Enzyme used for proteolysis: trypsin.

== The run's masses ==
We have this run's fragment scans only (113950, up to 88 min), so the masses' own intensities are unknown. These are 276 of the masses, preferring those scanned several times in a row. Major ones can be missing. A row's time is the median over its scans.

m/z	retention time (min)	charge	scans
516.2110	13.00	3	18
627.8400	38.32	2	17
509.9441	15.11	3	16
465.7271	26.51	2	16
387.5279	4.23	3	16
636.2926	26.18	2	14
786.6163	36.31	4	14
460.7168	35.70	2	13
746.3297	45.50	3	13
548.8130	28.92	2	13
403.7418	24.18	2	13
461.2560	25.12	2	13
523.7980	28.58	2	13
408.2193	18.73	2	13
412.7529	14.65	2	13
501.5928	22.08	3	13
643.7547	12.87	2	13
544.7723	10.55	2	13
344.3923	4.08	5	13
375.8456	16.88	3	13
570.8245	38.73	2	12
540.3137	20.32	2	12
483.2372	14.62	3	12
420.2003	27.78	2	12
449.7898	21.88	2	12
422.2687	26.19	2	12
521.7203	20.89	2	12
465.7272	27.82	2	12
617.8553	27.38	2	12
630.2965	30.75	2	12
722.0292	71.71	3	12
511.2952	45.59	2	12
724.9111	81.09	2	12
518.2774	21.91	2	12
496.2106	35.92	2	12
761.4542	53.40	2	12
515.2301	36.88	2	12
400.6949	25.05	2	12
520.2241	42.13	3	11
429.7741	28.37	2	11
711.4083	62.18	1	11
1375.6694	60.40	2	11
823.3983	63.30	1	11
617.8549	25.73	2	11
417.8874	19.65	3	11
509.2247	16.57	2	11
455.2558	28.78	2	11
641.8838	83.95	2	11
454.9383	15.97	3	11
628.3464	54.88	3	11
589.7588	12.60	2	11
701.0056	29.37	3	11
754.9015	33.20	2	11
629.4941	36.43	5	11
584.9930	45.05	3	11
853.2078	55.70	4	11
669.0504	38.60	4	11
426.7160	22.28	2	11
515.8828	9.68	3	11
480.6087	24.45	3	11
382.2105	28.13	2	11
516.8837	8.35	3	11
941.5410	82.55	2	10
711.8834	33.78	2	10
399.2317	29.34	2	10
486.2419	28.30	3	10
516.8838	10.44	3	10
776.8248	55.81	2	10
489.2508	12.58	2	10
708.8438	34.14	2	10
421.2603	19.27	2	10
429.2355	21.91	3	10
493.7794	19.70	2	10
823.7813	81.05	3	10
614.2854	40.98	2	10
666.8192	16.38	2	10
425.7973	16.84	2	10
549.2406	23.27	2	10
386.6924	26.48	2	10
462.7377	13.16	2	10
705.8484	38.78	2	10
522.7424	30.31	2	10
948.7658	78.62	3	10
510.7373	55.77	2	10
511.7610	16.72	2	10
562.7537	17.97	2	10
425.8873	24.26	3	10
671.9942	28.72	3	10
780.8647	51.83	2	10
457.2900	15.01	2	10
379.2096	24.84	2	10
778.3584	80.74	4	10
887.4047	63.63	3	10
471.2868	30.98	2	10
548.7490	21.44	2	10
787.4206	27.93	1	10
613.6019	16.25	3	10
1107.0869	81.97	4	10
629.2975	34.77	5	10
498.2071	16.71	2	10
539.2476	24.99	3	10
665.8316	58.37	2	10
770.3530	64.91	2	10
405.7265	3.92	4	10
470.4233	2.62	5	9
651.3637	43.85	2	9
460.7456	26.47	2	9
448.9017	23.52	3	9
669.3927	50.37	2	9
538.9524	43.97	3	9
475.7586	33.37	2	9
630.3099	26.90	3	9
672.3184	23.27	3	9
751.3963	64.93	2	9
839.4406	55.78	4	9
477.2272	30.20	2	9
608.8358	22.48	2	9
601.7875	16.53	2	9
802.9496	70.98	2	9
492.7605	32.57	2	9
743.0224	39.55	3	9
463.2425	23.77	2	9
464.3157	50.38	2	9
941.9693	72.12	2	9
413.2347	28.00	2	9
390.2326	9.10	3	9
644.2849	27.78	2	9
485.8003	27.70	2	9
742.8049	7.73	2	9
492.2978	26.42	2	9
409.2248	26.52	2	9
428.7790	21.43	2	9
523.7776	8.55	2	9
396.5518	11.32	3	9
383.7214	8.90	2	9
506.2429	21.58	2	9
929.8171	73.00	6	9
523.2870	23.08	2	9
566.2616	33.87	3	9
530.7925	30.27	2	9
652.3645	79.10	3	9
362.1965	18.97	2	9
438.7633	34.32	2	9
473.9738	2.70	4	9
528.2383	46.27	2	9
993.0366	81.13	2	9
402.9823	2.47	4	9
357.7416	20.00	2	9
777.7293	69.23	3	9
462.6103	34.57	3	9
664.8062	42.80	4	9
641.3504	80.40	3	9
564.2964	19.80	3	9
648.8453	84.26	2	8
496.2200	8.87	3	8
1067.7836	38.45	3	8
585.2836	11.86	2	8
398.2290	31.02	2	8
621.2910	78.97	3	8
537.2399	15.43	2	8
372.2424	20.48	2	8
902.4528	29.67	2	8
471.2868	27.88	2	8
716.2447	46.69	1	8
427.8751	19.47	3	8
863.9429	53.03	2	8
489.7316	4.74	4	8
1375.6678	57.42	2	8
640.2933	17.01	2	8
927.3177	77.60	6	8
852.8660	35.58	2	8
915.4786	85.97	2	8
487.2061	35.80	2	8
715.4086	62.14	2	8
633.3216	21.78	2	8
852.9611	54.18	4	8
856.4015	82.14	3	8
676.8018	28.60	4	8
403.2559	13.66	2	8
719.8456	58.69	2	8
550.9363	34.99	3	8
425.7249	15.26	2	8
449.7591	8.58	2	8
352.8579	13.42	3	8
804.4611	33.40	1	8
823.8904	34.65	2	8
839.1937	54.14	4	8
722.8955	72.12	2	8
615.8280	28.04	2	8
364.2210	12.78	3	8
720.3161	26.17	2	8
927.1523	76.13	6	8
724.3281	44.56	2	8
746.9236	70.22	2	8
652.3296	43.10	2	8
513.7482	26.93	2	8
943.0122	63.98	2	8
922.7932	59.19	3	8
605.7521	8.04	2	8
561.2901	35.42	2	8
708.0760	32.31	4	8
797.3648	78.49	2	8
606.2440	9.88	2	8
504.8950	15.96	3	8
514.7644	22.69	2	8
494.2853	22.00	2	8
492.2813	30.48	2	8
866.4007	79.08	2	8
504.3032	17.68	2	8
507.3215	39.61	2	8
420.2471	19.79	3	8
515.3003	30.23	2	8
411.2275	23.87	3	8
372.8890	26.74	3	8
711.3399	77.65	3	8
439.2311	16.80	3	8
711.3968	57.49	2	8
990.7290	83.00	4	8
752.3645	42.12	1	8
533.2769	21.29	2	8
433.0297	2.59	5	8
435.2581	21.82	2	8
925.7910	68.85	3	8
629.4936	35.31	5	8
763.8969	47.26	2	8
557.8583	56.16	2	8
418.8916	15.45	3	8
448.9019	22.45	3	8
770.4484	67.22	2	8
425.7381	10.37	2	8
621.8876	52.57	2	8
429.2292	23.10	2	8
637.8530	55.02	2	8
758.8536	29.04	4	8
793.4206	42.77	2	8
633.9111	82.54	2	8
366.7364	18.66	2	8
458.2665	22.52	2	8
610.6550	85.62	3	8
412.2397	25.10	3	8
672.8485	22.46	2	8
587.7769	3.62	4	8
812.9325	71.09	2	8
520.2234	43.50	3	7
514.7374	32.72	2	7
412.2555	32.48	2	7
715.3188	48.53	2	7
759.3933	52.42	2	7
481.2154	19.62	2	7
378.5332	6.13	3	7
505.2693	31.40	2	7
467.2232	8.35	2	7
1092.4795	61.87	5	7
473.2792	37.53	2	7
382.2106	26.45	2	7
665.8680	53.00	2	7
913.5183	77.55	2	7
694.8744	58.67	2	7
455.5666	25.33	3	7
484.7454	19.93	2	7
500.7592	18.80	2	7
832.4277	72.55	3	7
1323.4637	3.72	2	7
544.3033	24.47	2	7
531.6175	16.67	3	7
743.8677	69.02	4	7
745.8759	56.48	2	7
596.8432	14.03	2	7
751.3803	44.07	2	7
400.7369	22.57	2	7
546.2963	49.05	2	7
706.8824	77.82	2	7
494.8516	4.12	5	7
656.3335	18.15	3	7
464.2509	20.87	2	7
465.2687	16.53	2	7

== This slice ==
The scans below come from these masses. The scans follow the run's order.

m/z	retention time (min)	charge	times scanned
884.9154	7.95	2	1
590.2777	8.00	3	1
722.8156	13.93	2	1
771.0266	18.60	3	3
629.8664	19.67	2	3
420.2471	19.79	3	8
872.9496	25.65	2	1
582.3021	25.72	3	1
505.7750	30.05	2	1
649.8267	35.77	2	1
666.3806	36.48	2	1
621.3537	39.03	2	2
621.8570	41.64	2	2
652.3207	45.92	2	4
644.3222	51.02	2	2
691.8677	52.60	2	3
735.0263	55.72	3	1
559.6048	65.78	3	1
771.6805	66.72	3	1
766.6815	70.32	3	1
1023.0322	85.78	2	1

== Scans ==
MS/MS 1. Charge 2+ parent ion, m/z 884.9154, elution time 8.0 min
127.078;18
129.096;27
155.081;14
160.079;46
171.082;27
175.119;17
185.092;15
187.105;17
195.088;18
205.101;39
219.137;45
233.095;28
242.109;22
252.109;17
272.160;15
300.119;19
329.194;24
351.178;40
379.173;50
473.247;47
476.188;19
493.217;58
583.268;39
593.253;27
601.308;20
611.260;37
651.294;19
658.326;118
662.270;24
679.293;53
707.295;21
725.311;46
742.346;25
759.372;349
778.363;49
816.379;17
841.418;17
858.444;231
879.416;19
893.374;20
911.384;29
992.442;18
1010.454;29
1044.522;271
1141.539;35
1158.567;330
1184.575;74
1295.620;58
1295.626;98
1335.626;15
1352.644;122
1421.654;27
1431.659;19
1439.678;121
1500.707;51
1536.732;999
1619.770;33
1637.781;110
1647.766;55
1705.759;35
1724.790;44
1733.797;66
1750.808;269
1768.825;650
Matches:
1) MTPSGHNWVTGQGSGPR (0.99)
Matched peaks: int. GP (155.081); y1 (175.119); int. PS (185.092); int. GH (195.088); a2 (205.101); b2 (233.095); int. HN (252.109); y3 (329.194); int. PSGH (379.173); y5 (473.247); int. PSGHN (493.217); a6 (583.268); b6-H2O (593.253); y6 (601.308); b6 (611.260); y7 (658.326); int. PSGHNW (679.293); b7-H2O (707.295); b7 (725.311); y8-NH3 (742.346); y8 (759.372); y9-NH3 (841.418); y9 (858.444); b8-H2O (893.374); b8 (911.384); b9-H2O (992.442); b9 (1010.454); y10 (1044.522); y11-NH3 (1141.539); y11 (1158.567); y12 (1295.626); y13-NH3 (1335.626); y13 (1352.644); y14 (1439.678); y15 (1536.732); y16-H2O (1619.770); y16 (1637.781); prec (1768.825)

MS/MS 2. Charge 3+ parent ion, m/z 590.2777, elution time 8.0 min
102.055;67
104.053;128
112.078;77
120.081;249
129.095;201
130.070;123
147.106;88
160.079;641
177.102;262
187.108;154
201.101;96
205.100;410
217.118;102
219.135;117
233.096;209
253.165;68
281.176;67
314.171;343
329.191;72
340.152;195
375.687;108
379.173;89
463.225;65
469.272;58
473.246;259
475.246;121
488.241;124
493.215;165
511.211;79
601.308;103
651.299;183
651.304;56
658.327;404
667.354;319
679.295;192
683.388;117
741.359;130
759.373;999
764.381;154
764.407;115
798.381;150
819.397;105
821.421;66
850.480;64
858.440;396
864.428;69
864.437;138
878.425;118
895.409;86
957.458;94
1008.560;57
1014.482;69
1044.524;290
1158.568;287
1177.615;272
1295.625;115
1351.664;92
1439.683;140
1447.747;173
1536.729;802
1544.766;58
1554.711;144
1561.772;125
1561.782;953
The same neutral mass as scan 1, in a different charge state and at about the same time. The peaks in common include that scan's y7, y8, y9, y10, y11, y12, y14 and y15.
Matches:
1) MTPSGHNWVTGQGSGPR (0.99)
Matched peaks: immonium M (104.053); a2 (205.100); b2 (233.096); y3 (329.191); int. PSGH (379.173); y5 (473.246); int. PSGHN (493.215); y6 (601.308); y7 (658.327); int. PSGHNW (679.295); y8-H2O (741.359); y8 (759.373); y16^2 (819.397); y9 (858.440); y10 (1044.524); y11 (1158.568); y12 (1295.625); y14 (1439.683); y15 (1536.729)

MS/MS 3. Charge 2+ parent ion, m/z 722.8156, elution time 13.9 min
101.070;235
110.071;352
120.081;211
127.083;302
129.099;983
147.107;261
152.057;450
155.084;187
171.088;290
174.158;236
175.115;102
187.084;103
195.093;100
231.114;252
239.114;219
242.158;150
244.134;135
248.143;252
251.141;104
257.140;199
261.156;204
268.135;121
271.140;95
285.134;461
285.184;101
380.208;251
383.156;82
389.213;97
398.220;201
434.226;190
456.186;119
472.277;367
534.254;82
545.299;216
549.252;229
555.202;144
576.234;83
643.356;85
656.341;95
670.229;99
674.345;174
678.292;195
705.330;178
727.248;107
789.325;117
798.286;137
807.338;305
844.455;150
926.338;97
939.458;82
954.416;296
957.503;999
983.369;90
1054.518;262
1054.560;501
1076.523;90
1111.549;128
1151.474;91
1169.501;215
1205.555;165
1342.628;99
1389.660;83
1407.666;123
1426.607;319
Matches:
1) QFNTFEEN(deam)GETK (0.99)
Matched peaks: a1 (101.070); immonium F (120.081); a2 (248.143); y4 (434.226); y5 (549.252); y6 (678.292); y7-H2O (789.325); y7 (807.338); y8 (954.416); y10-H2O (1151.474); y10 (1169.501)

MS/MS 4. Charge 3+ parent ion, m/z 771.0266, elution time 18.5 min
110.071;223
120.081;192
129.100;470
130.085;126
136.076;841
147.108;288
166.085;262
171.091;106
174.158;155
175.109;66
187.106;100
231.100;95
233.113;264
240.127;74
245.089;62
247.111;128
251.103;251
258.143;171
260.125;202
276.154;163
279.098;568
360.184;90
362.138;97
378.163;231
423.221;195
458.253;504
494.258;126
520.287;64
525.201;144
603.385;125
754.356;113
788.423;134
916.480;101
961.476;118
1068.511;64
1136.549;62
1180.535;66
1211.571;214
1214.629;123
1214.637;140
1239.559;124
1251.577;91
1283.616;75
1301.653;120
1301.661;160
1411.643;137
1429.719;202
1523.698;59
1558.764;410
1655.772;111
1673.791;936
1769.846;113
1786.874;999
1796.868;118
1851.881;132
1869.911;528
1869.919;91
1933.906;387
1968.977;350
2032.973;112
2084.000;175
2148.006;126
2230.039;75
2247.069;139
Matches:
1) YDVM(ox)IDEQSPRPNQQAFEK (0.99)
Matched peaks: immonium F (120.081); y1-NH3 (130.085); immonium Y (136.076); int. VM(ox) (247.111); a2 (251.103); y2-H2O (258.143); y2 (276.154); b2 (279.098); int. DVM(ox) (362.138); b3 (378.163); y3 (423.221); y4 (494.258); b4 (525.201); y8 (961.476); y10 (1214.629); y11 (1301.661); y12 (1429.719); y13 (1558.764); y14-H2O (1655.772); y14 (1673.791); y15-NH3 (1769.846); y15 (1786.874); y16-CH4SO (1869.911); y16 (1933.906); y17-CH4SO (1968.977); y17 (2032.973); y18-CH4SO (2084.000); y18 (2148.006)

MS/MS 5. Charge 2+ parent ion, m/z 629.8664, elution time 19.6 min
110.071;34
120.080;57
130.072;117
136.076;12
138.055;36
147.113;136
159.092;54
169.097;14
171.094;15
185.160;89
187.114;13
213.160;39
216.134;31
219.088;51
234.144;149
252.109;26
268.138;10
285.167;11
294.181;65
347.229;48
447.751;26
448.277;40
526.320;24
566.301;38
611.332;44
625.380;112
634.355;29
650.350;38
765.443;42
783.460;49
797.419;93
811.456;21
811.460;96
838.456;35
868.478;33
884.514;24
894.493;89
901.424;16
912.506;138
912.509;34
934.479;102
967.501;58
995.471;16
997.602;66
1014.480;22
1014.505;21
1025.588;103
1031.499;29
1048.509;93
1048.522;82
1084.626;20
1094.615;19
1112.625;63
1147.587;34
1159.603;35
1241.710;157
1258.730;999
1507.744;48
Matches:
1) QRAVAVWTLSK (0.98)
Matched peaks: y1 (147.113); immonium W (159.092); y2-H2O (216.134); y2 (234.144); b2-NH3 (268.138); b2 (285.167); y3 (347.229); b8-H2O^2 (447.751); y4 (448.277); b6 (625.380); y5 (634.355); a7 (783.460); b7 (811.456); a8 (884.514); b8-H2O (894.493); b8 (912.506); b9 (1025.588); a10 (1084.626); b10-H2O (1094.615); b10 (1112.625); prec (1258.730)

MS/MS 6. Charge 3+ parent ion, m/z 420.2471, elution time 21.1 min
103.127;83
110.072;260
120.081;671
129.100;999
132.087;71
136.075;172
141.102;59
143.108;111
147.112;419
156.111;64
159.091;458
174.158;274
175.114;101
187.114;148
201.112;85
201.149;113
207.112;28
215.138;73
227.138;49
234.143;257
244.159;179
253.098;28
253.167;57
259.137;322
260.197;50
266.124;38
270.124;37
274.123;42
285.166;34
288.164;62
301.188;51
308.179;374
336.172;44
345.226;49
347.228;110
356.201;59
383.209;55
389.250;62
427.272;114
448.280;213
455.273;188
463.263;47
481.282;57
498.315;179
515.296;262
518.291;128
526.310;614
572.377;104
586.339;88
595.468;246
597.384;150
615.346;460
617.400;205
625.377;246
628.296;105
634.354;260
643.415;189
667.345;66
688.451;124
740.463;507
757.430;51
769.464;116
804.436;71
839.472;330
The same neutral mass as scan 5, in a different charge state. Shared peaks include that scan's b2, b6, y1, y2, y3, y4 and y5.
Matches:
1) QRAVAVWTLSK (0.99)
Matched peaks: y1-H2O (129.100); y1 (147.112); immonium W (159.091); y2 (234.143); b2 (285.166); y3 (347.228); b3 (356.201); y4 (448.280); b4 (455.273); a5 (498.315); b5 (526.310); a6 (597.384); b6 (625.377); y5 (634.354)

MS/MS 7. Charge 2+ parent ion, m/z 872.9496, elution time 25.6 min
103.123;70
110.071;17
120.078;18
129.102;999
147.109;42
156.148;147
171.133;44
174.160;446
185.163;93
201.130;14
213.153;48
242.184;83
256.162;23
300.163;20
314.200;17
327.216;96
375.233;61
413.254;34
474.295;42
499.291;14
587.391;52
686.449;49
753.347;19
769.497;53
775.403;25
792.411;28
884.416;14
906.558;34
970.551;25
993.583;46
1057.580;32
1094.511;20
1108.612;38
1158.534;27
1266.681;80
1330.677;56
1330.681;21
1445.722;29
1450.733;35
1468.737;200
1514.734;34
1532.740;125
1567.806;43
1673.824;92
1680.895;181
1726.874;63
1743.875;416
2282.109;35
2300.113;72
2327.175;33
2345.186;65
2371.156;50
Matches:
1) LVSDGTDSHM(ox)VLVSLR (0.90)
Matched peaks: immonium H (110.071); a2 (185.163); y3 (375.233); y4 (474.295); y5 (587.391); y6 (686.449); y7-CH4SO (769.497); y8 (970.551); y9-CH4SO (993.583); y9 (1057.580); b11-CH4SO (1094.511); y10-CH4SO (1108.612); y12-CH4SO (1266.681); y12 (1330.677); y13 (1445.722); y14-CH4SO (1468.737); y14-H2O (1514.734); y14 (1532.740); y15-CH4SO (1567.806)

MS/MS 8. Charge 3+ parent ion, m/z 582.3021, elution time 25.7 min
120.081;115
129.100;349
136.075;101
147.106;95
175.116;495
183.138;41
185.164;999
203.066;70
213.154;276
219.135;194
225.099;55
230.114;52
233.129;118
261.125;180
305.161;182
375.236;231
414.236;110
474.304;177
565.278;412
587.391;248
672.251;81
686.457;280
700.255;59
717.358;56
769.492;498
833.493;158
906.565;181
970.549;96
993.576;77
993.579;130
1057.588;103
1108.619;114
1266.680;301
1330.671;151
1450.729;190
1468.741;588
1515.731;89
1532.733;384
Same neutral mass as scan 7, at another charge and at about the same time. The peaks in common include scan 7's y3, y4, y5, y6, y8, y9, y12 and y14.
Matches:
1) LVSDGTDSHM(ox)VLVSLR (0.99)
Matched peaks: y1 (175.116); a2 (185.164); int. SD (203.066); int. SH (225.099); y3 (375.236); y4 (474.304); y5 (587.391); y6 (686.457); y7-CH4SO (769.492); y7 (833.493); y8 (970.549); y9-CH4SO (993.579); y9 (1057.588); y10-CH4SO (1108.619); y12-CH4SO (1266.680); y12 (1330.671); y14-CH4SO (1468.741); y14-NH3 (1515.731); y14 (1532.733)

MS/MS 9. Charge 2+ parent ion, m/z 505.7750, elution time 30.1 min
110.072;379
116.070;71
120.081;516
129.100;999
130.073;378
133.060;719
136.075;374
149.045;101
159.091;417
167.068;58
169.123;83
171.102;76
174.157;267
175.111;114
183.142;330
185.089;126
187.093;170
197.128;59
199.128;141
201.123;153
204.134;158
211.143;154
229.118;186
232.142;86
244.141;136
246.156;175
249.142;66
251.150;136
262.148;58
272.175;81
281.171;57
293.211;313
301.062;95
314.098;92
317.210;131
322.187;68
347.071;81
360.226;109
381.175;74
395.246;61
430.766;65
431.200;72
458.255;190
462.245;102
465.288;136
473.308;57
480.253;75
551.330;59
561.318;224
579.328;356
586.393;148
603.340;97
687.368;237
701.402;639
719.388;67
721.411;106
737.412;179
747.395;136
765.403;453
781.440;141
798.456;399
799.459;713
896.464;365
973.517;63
Matches:
1) LHAGTVWIN (0.99)
Matched peaks: immonium H (110.072); y1 (133.060); immonium W (159.091); y2-NH3 (229.118); b2 (251.150); b3 (322.187); b5-H2O (462.245); b5 (480.253); a6 (551.330); b6-H2O (561.318); b6 (579.328); a7 (737.412); b7-H2O (747.395); b7 (765.403)

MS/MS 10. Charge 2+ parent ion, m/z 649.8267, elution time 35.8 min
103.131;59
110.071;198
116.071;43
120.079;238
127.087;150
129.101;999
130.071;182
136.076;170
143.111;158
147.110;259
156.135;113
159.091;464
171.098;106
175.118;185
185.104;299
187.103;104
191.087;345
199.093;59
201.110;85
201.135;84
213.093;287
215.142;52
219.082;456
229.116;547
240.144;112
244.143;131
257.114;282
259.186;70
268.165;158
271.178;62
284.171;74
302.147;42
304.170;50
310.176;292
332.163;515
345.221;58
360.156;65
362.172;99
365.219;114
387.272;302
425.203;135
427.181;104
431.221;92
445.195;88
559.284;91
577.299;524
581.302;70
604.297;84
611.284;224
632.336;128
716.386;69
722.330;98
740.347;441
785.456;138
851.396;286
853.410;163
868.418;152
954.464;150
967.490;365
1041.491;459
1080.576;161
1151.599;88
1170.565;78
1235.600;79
Matches:
1) M(ox)ALVQYPDFAK (0.99)
Matched peaks: immonium F (120.079); y1-H2O (129.101); immonium Y (136.076); y1 (147.110); a2 (191.087); b2 (219.082); b3-CH4SO (268.165); a3 (304.170); b3 (332.163); int. PDF (360.156); y6-NH3^2 (362.172); y3 (365.219); b5 (559.284); y5 (577.299); y7-NH3 (851.396); y7 (868.418); y8 (967.490); y9 (1080.576); y10 (1151.599)

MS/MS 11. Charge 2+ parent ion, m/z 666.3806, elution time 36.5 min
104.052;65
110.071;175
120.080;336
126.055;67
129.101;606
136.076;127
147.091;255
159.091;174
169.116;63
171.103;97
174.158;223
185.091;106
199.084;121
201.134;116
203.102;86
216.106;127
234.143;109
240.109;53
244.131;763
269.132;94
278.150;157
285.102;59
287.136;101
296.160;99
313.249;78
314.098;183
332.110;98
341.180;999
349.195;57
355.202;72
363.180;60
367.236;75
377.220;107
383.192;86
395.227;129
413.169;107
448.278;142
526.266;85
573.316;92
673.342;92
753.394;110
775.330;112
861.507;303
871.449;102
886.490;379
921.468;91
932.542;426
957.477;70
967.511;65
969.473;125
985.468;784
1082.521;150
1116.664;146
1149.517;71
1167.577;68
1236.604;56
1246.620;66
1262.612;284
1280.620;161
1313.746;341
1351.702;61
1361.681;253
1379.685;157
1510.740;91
Matches:
1) QSALASNVLTLSK (0.90)
Matched peaks: y2 (234.143); b3 (287.136); b4-NH3 (383.192); y4 (448.278); b8-H2O (753.394); y8 (861.507); y9 (932.542); y11 (1116.664)

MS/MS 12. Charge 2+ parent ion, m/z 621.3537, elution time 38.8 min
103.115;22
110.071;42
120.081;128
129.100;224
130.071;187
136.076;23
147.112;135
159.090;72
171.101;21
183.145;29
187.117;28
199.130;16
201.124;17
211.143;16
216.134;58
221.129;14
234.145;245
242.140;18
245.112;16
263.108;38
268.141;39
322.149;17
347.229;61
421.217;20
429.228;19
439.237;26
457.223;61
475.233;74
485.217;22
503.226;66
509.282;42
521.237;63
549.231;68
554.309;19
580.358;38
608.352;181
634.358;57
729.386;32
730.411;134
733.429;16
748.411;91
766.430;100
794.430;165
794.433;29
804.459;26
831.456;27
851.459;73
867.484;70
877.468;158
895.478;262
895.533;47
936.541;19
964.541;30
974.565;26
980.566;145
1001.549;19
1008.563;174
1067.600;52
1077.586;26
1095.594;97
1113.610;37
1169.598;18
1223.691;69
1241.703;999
Relative to scan 5, the neutral mass is about 17.03 Da lighter. Recurring here: that scan's y1, y2, y3 and y5. Shifted by that mass: that scan's b2 to 268.141, b6 to 608.352, b7 to 794.430, b8 to 895.478, b9 to 1008.563.
Matches:
1) (pyro)-QRAVAVWTLSK (0.99)
Matched peaks: y1 (147.112); immonium W (159.090); y2-H2O (216.134); y2 (234.145); b2 (268.141); b3-NH3 (322.149); y3 (347.229); b4-NH3 (421.217); b8-H2O^2 (439.237); b5 (509.282); a6 (580.358); b6 (608.352); y5 (634.358); y6 (733.429); a7 (766.430); b7 (794.430); y7 (804.459); a8 (867.484); b8-H2O (877.468); b8 (895.478); y9 (974.565); a9 (980.566); b9 (1008.563); a10 (1067.600); b10-H2O (1077.586); b10 (1095.594); prec (1241.703)

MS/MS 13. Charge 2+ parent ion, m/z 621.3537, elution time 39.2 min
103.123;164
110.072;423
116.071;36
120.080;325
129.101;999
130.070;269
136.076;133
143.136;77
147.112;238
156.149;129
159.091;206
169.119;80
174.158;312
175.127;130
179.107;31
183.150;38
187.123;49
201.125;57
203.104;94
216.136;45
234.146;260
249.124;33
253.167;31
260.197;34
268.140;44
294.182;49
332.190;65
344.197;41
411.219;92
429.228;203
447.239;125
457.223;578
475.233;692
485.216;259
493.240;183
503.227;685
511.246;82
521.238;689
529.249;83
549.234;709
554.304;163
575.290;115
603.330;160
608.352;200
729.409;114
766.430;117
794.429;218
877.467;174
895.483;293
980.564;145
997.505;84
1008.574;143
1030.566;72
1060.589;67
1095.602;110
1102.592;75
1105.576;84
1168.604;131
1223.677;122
The same precursor as scan 12 and at about the same time. Shared peaks include scan 12's b2, b6, b7, b8, b9, b10, y1 and y2.
Matches:
1) (pyro)-QRAVAVWTLSK (0.99)
Matched peaks: y1-H2O (129.101); y1 (147.112); immonium W (159.091); y2-H2O (216.136); y2 (234.146); b2 (268.140); b6 (608.352); b7 (794.429); b8-H2O (877.467); b8 (895.483); a9 (980.564); b9 (1008.574); b10 (1095.602)

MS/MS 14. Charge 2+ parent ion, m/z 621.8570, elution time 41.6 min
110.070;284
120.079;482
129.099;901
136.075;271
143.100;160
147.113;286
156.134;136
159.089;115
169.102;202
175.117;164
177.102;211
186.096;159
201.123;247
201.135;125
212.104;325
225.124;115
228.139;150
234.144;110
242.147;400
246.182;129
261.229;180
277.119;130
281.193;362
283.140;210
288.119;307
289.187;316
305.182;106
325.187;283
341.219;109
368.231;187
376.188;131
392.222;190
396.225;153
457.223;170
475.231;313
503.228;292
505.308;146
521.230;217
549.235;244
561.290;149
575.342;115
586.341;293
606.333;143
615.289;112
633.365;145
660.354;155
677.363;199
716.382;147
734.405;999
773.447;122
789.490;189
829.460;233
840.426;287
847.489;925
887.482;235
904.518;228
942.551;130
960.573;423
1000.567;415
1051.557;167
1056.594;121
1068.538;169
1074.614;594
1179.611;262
Matches:
1) APNLLTQLSGTK (0.99)
Matched peaks: y1 (147.113); b3 (283.140); y3 (305.182); int. PNL (325.187); int. NLL (341.219); a4 (368.231); b4 (396.225); y11^2 (586.341); y6 (633.365); y7 (734.405); y8 (847.489); y9 (960.573); y10 (1074.614)
Likely also present: LQINLVVEDAK (2+, m/z 621.36): y5 (561.290); y6 (660.354); y8 (887.482); y9 (1000.567)

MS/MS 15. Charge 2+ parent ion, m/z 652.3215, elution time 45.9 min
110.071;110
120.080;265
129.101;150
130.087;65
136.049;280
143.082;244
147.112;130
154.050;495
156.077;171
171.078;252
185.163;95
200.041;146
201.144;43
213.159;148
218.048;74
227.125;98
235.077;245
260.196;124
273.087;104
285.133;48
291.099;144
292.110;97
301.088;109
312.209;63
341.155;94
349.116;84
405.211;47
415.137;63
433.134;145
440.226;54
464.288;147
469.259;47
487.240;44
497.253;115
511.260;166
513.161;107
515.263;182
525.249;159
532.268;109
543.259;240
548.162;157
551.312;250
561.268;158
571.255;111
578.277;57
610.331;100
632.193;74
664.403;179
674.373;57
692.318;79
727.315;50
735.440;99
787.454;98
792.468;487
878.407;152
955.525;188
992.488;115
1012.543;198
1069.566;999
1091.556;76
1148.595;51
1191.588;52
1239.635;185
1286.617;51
Matches:
1) SM(ox)GGYGALSGFLK (0.99)
Matched peaks: immonium F (120.080); y1-H2O (129.101); y1-NH3 (130.087); y1 (147.112); b2 (235.077); y2 (260.196); b4 (349.116); int. YGAL (405.211); y4 (464.288); y9-H2O^2 (469.259); y5 (551.312); y6 (664.403); y7 (735.440); y8 (792.468); y9 (955.525); y10 (1012.543); y11 (1069.566)

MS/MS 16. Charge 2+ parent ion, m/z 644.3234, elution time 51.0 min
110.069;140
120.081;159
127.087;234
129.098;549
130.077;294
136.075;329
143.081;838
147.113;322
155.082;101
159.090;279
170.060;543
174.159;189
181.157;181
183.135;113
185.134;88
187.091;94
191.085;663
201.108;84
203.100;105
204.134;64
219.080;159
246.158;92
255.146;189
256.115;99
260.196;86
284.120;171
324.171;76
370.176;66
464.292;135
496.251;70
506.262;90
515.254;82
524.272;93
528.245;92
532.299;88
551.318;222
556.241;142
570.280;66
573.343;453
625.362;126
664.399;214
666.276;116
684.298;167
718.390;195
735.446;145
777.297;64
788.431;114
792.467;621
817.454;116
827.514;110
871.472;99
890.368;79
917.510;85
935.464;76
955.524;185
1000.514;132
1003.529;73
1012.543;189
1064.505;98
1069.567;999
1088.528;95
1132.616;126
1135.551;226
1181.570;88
Relative to scan 15, this peptide measures about 16.00 Da lighter. The peaks in common include that scan's y4, y5, y6, y7, y8, y9, y10 and y11. Moved by the same mass: scan 15's b2 to 219.080.
Matches:
1) SMGGYGALSGFLK (0.99)
Matched peaks: immonium F (120.081); immonium Y (136.075); y1 (147.113); a2 (191.085); b2 (219.080); y2 (260.196); y4 (464.292); y5 (551.318); y6 (664.399); y7 (735.446); y8 (792.467); y9 (955.524); y10 (1012.543); y11 (1069.567)

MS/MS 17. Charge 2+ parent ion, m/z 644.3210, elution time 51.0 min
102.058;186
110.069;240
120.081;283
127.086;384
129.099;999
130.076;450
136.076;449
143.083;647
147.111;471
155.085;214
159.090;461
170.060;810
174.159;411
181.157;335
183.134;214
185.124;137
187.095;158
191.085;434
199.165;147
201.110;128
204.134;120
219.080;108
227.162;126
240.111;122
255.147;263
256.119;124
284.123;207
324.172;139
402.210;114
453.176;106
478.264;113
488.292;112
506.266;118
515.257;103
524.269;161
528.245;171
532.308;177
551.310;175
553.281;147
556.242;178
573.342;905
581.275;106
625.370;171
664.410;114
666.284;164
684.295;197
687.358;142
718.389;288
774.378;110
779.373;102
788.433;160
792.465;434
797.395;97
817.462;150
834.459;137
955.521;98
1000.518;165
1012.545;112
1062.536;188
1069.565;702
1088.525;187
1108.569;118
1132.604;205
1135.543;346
Same precursor as scan 16 and at about the same time. The peaks in common include scan 16's b2, y1, y5, y6, y8, y9, y10 and y11.
Matches:
1) SMGGYGALSGFLK (0.99)
Matched peaks: immonium F (120.081); immonium Y (136.076); y1 (147.111); a2 (191.085); b2 (219.080); y9^2 (478.264); y5 (551.310); y6 (664.410); y8 (792.465); y9 (955.521); y10 (1012.545); y11 (1069.565)

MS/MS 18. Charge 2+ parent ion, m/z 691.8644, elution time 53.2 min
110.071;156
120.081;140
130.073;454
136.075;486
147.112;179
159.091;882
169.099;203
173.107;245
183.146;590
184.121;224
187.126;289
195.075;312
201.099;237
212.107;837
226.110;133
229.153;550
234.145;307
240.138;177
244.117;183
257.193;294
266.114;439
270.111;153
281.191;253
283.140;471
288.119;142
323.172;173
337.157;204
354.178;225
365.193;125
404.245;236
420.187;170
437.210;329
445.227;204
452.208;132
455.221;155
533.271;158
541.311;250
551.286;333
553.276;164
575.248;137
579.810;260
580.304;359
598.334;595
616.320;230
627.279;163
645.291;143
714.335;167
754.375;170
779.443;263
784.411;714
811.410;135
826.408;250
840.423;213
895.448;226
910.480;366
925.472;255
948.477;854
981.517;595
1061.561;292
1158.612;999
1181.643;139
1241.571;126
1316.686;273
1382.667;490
Matches:
1) AESIAMYLITNR at M+1 (0.85)
Matched peaks: immonium Y (136.075); b3-H2O (270.111); b3 (288.119); y6 (779.443); y7 (910.480); y8 (981.517); y10 (1181.643)

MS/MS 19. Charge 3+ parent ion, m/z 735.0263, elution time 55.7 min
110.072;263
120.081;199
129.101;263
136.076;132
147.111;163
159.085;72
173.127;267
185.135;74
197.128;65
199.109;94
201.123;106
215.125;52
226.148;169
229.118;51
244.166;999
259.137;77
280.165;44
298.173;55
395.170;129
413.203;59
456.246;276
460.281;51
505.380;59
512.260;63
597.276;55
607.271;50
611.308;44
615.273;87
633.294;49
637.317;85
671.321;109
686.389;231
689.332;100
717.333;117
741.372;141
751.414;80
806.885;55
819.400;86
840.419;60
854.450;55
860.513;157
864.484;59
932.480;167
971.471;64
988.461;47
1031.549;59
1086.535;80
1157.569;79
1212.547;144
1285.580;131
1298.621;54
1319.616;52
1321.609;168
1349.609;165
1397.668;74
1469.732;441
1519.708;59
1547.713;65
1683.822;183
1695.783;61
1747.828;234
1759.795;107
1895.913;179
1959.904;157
Matches:
1) SIM(ox)GWAHDIANHLGLDPDPK (0.90)
Matched peaks: immonium H (110.072); y1-H2O (129.101); y1 (147.111); a2 (173.127); b2 (201.123); y2 (244.166); y4 (456.246); y7 (741.372); y8 (854.450); b11 (1212.547); a12 (1321.609); b12 (1349.609); b14 (1519.708); b16-CH4SO (1683.822); b16 (1747.828); b18-CH4SO (1895.913); b18 (1959.904)

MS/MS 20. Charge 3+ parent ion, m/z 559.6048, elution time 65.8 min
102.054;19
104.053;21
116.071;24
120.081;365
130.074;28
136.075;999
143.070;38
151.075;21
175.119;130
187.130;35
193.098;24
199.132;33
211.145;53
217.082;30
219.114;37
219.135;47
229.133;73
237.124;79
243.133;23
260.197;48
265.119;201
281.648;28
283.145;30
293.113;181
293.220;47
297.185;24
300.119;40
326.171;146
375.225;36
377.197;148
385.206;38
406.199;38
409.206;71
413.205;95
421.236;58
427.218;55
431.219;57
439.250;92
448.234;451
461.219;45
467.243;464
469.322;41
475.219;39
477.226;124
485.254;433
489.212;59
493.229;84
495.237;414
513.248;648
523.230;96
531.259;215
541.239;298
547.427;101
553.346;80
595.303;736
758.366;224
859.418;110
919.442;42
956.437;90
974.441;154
Matches:
1) YELSPLDTYFAMAR (0.99)
Matched peaks: immonium E (102.054); immonium M (104.053); immonium F (120.081); immonium Y (136.075); y1 (175.119); int. PL (211.145); int. DT (217.082); int. FA (219.114); int. EL (243.133); a2 (265.119); b2 (293.113); int. PLD (326.171); y3 (377.197); b3 (406.199); int. SPLD (413.205); int. ELSP (427.218); y4 (448.234); b4-H2O (475.219); b4 (493.229); y5 (595.303); y6 (758.366); y7 (859.418); b8 (919.442); y8-H2O (956.437); y8 (974.441)

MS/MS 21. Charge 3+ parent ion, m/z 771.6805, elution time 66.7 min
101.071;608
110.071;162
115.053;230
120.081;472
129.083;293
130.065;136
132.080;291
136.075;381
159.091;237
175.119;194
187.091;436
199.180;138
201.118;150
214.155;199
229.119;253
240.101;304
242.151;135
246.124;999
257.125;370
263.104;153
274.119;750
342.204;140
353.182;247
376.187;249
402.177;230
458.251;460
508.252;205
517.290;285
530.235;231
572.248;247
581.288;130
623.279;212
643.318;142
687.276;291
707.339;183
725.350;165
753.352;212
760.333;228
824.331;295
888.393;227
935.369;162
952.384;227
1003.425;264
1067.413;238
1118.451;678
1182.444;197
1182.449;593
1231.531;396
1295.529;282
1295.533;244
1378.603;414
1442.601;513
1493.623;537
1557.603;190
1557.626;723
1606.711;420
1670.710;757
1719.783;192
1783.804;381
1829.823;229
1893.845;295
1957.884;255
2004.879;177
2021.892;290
Matches:
1) SWQQIIDFIDDQHDSYM(ox)R (0.99)
Matched peaks: immonium Q (101.071); immonium H (110.071); immonium F (120.081); immonium Y (136.075); immonium W (159.091); y1 (175.119); int. QI-CO (214.155); int. ID (229.119); int. QI (242.151); a2 (246.124); int. QQ (257.125); int. DF (263.104); b2 (274.119); int. IID (342.204); int. IDF (376.187); b3 (402.177); y4-CH4SO (508.252); b4 (530.235); y4 (572.248); y5-CH4SO (623.279); b5 (643.318); y5 (687.276); y6-CH4SO (760.333); y6 (824.331); y7-CH4SO (888.393); y7-NH3 (935.369); y7 (952.384); y8-CH4SO (1003.425); y8 (1067.413); y9-CH4SO (1118.451); y9 (1182.449); y10-CH4SO (1231.531); y10 (1295.533); y11-CH4SO (1378.603); y11 (1442.601); y12-CH4SO (1493.623); y12 (1557.626); y13-CH4SO (1606.711); y13 (1670.710); y14 (1783.804); y15-H2O (1893.845); y16-H2O (2021.892)

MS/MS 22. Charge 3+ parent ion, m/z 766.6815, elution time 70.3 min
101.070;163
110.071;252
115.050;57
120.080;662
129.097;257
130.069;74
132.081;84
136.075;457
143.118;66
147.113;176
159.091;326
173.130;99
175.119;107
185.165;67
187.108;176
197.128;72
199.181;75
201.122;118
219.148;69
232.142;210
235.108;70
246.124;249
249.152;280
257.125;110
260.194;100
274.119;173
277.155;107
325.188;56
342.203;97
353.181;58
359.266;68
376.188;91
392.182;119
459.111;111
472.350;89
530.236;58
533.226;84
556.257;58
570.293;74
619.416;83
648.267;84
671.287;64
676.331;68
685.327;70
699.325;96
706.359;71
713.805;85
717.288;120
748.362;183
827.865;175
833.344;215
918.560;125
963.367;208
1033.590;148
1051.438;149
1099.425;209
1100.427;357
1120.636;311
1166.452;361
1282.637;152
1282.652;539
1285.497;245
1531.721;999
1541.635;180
Matches:
1) SWQQIIDFIDDQHDSYMR at M+1 (0.99)
Matched peaks: immonium Q (101.070); immonium H (110.071); immonium F (120.080); immonium Y (136.075); immonium W (159.091); y1 (175.119); a2 (246.124); b2 (274.119); int. IID (342.203); int. IDF (376.188); b4 (530.236); y4 (556.257); y5 (671.287); y11^2 (713.805); y13^2 (827.865); y8 (1051.438); y9 (1166.452); y12 (1541.635)

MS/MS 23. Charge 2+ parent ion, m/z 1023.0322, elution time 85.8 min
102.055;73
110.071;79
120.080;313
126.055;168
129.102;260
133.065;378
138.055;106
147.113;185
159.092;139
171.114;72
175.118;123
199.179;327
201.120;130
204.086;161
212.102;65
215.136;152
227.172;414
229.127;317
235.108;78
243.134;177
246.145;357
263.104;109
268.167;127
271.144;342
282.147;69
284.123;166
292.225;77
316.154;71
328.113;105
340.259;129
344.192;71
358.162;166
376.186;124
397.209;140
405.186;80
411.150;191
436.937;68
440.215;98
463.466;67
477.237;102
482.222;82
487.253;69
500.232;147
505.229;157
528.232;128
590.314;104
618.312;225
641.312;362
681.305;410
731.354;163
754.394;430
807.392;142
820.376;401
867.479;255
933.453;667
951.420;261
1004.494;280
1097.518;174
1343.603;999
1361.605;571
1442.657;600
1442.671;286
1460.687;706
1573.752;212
Matches:
1) IEDFLSDLPDDTVLLLLN (0.99)
Matched peaks: immonium E (102.055); immonium F (120.080); a2 (215.136); b2 (243.134); y2 (246.145); int. PDD (328.113); int. LLL (340.259); b3 (358.162); int. DFL (376.186); a4 (477.237); b4 (505.229); int. PDDTV (528.232); a5 (590.314); b5 (618.312); int. PDDTVL (641.312); b7 (820.376); b8 (933.453); b12-H2O (1343.603); b12 (1361.605); b13-H2O (1442.671); b13 (1460.687); b14 (1573.752)

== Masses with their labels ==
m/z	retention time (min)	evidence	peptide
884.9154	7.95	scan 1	MTPSGHNWVTGQGSGPR
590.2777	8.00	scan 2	MTPSGHNWVTGQGSGPR
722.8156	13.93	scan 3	QFNTFEEN(deam)GETK
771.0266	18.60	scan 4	YDVM(ox)IDEQSPRPNQQAFEK
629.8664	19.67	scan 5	QRAVAVWTLSK
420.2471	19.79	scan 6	QRAVAVWTLSK
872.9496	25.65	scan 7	LVSDGTDSHM(ox)VLVSLR
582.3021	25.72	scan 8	LVSDGTDSHM(ox)VLVSLR
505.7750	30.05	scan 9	LHAGTVWIN
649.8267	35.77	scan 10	M(ox)ALVQYPDFAK
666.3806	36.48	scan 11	QSALASNVLTLSK
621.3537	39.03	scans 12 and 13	(pyro)-QRAVAVWTLSK
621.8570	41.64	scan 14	APNLLTQLSGTK
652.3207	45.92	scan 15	SM(ox)GGYGALSGFLK
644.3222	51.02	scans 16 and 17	SMGGYGALSGFLK
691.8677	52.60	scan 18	AESIAMYLITNR at M+1
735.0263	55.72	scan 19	SIM(ox)GWAHDIANHLGLDPDPK
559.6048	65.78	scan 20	YELSPLDTYFAMAR
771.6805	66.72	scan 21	SWQQIIDFIDDQHDSYM(ox)R
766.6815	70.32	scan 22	SWQQIIDFIDDQHDSYMR at M+1
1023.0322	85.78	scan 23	IEDFLSDLPDDTVLLLLN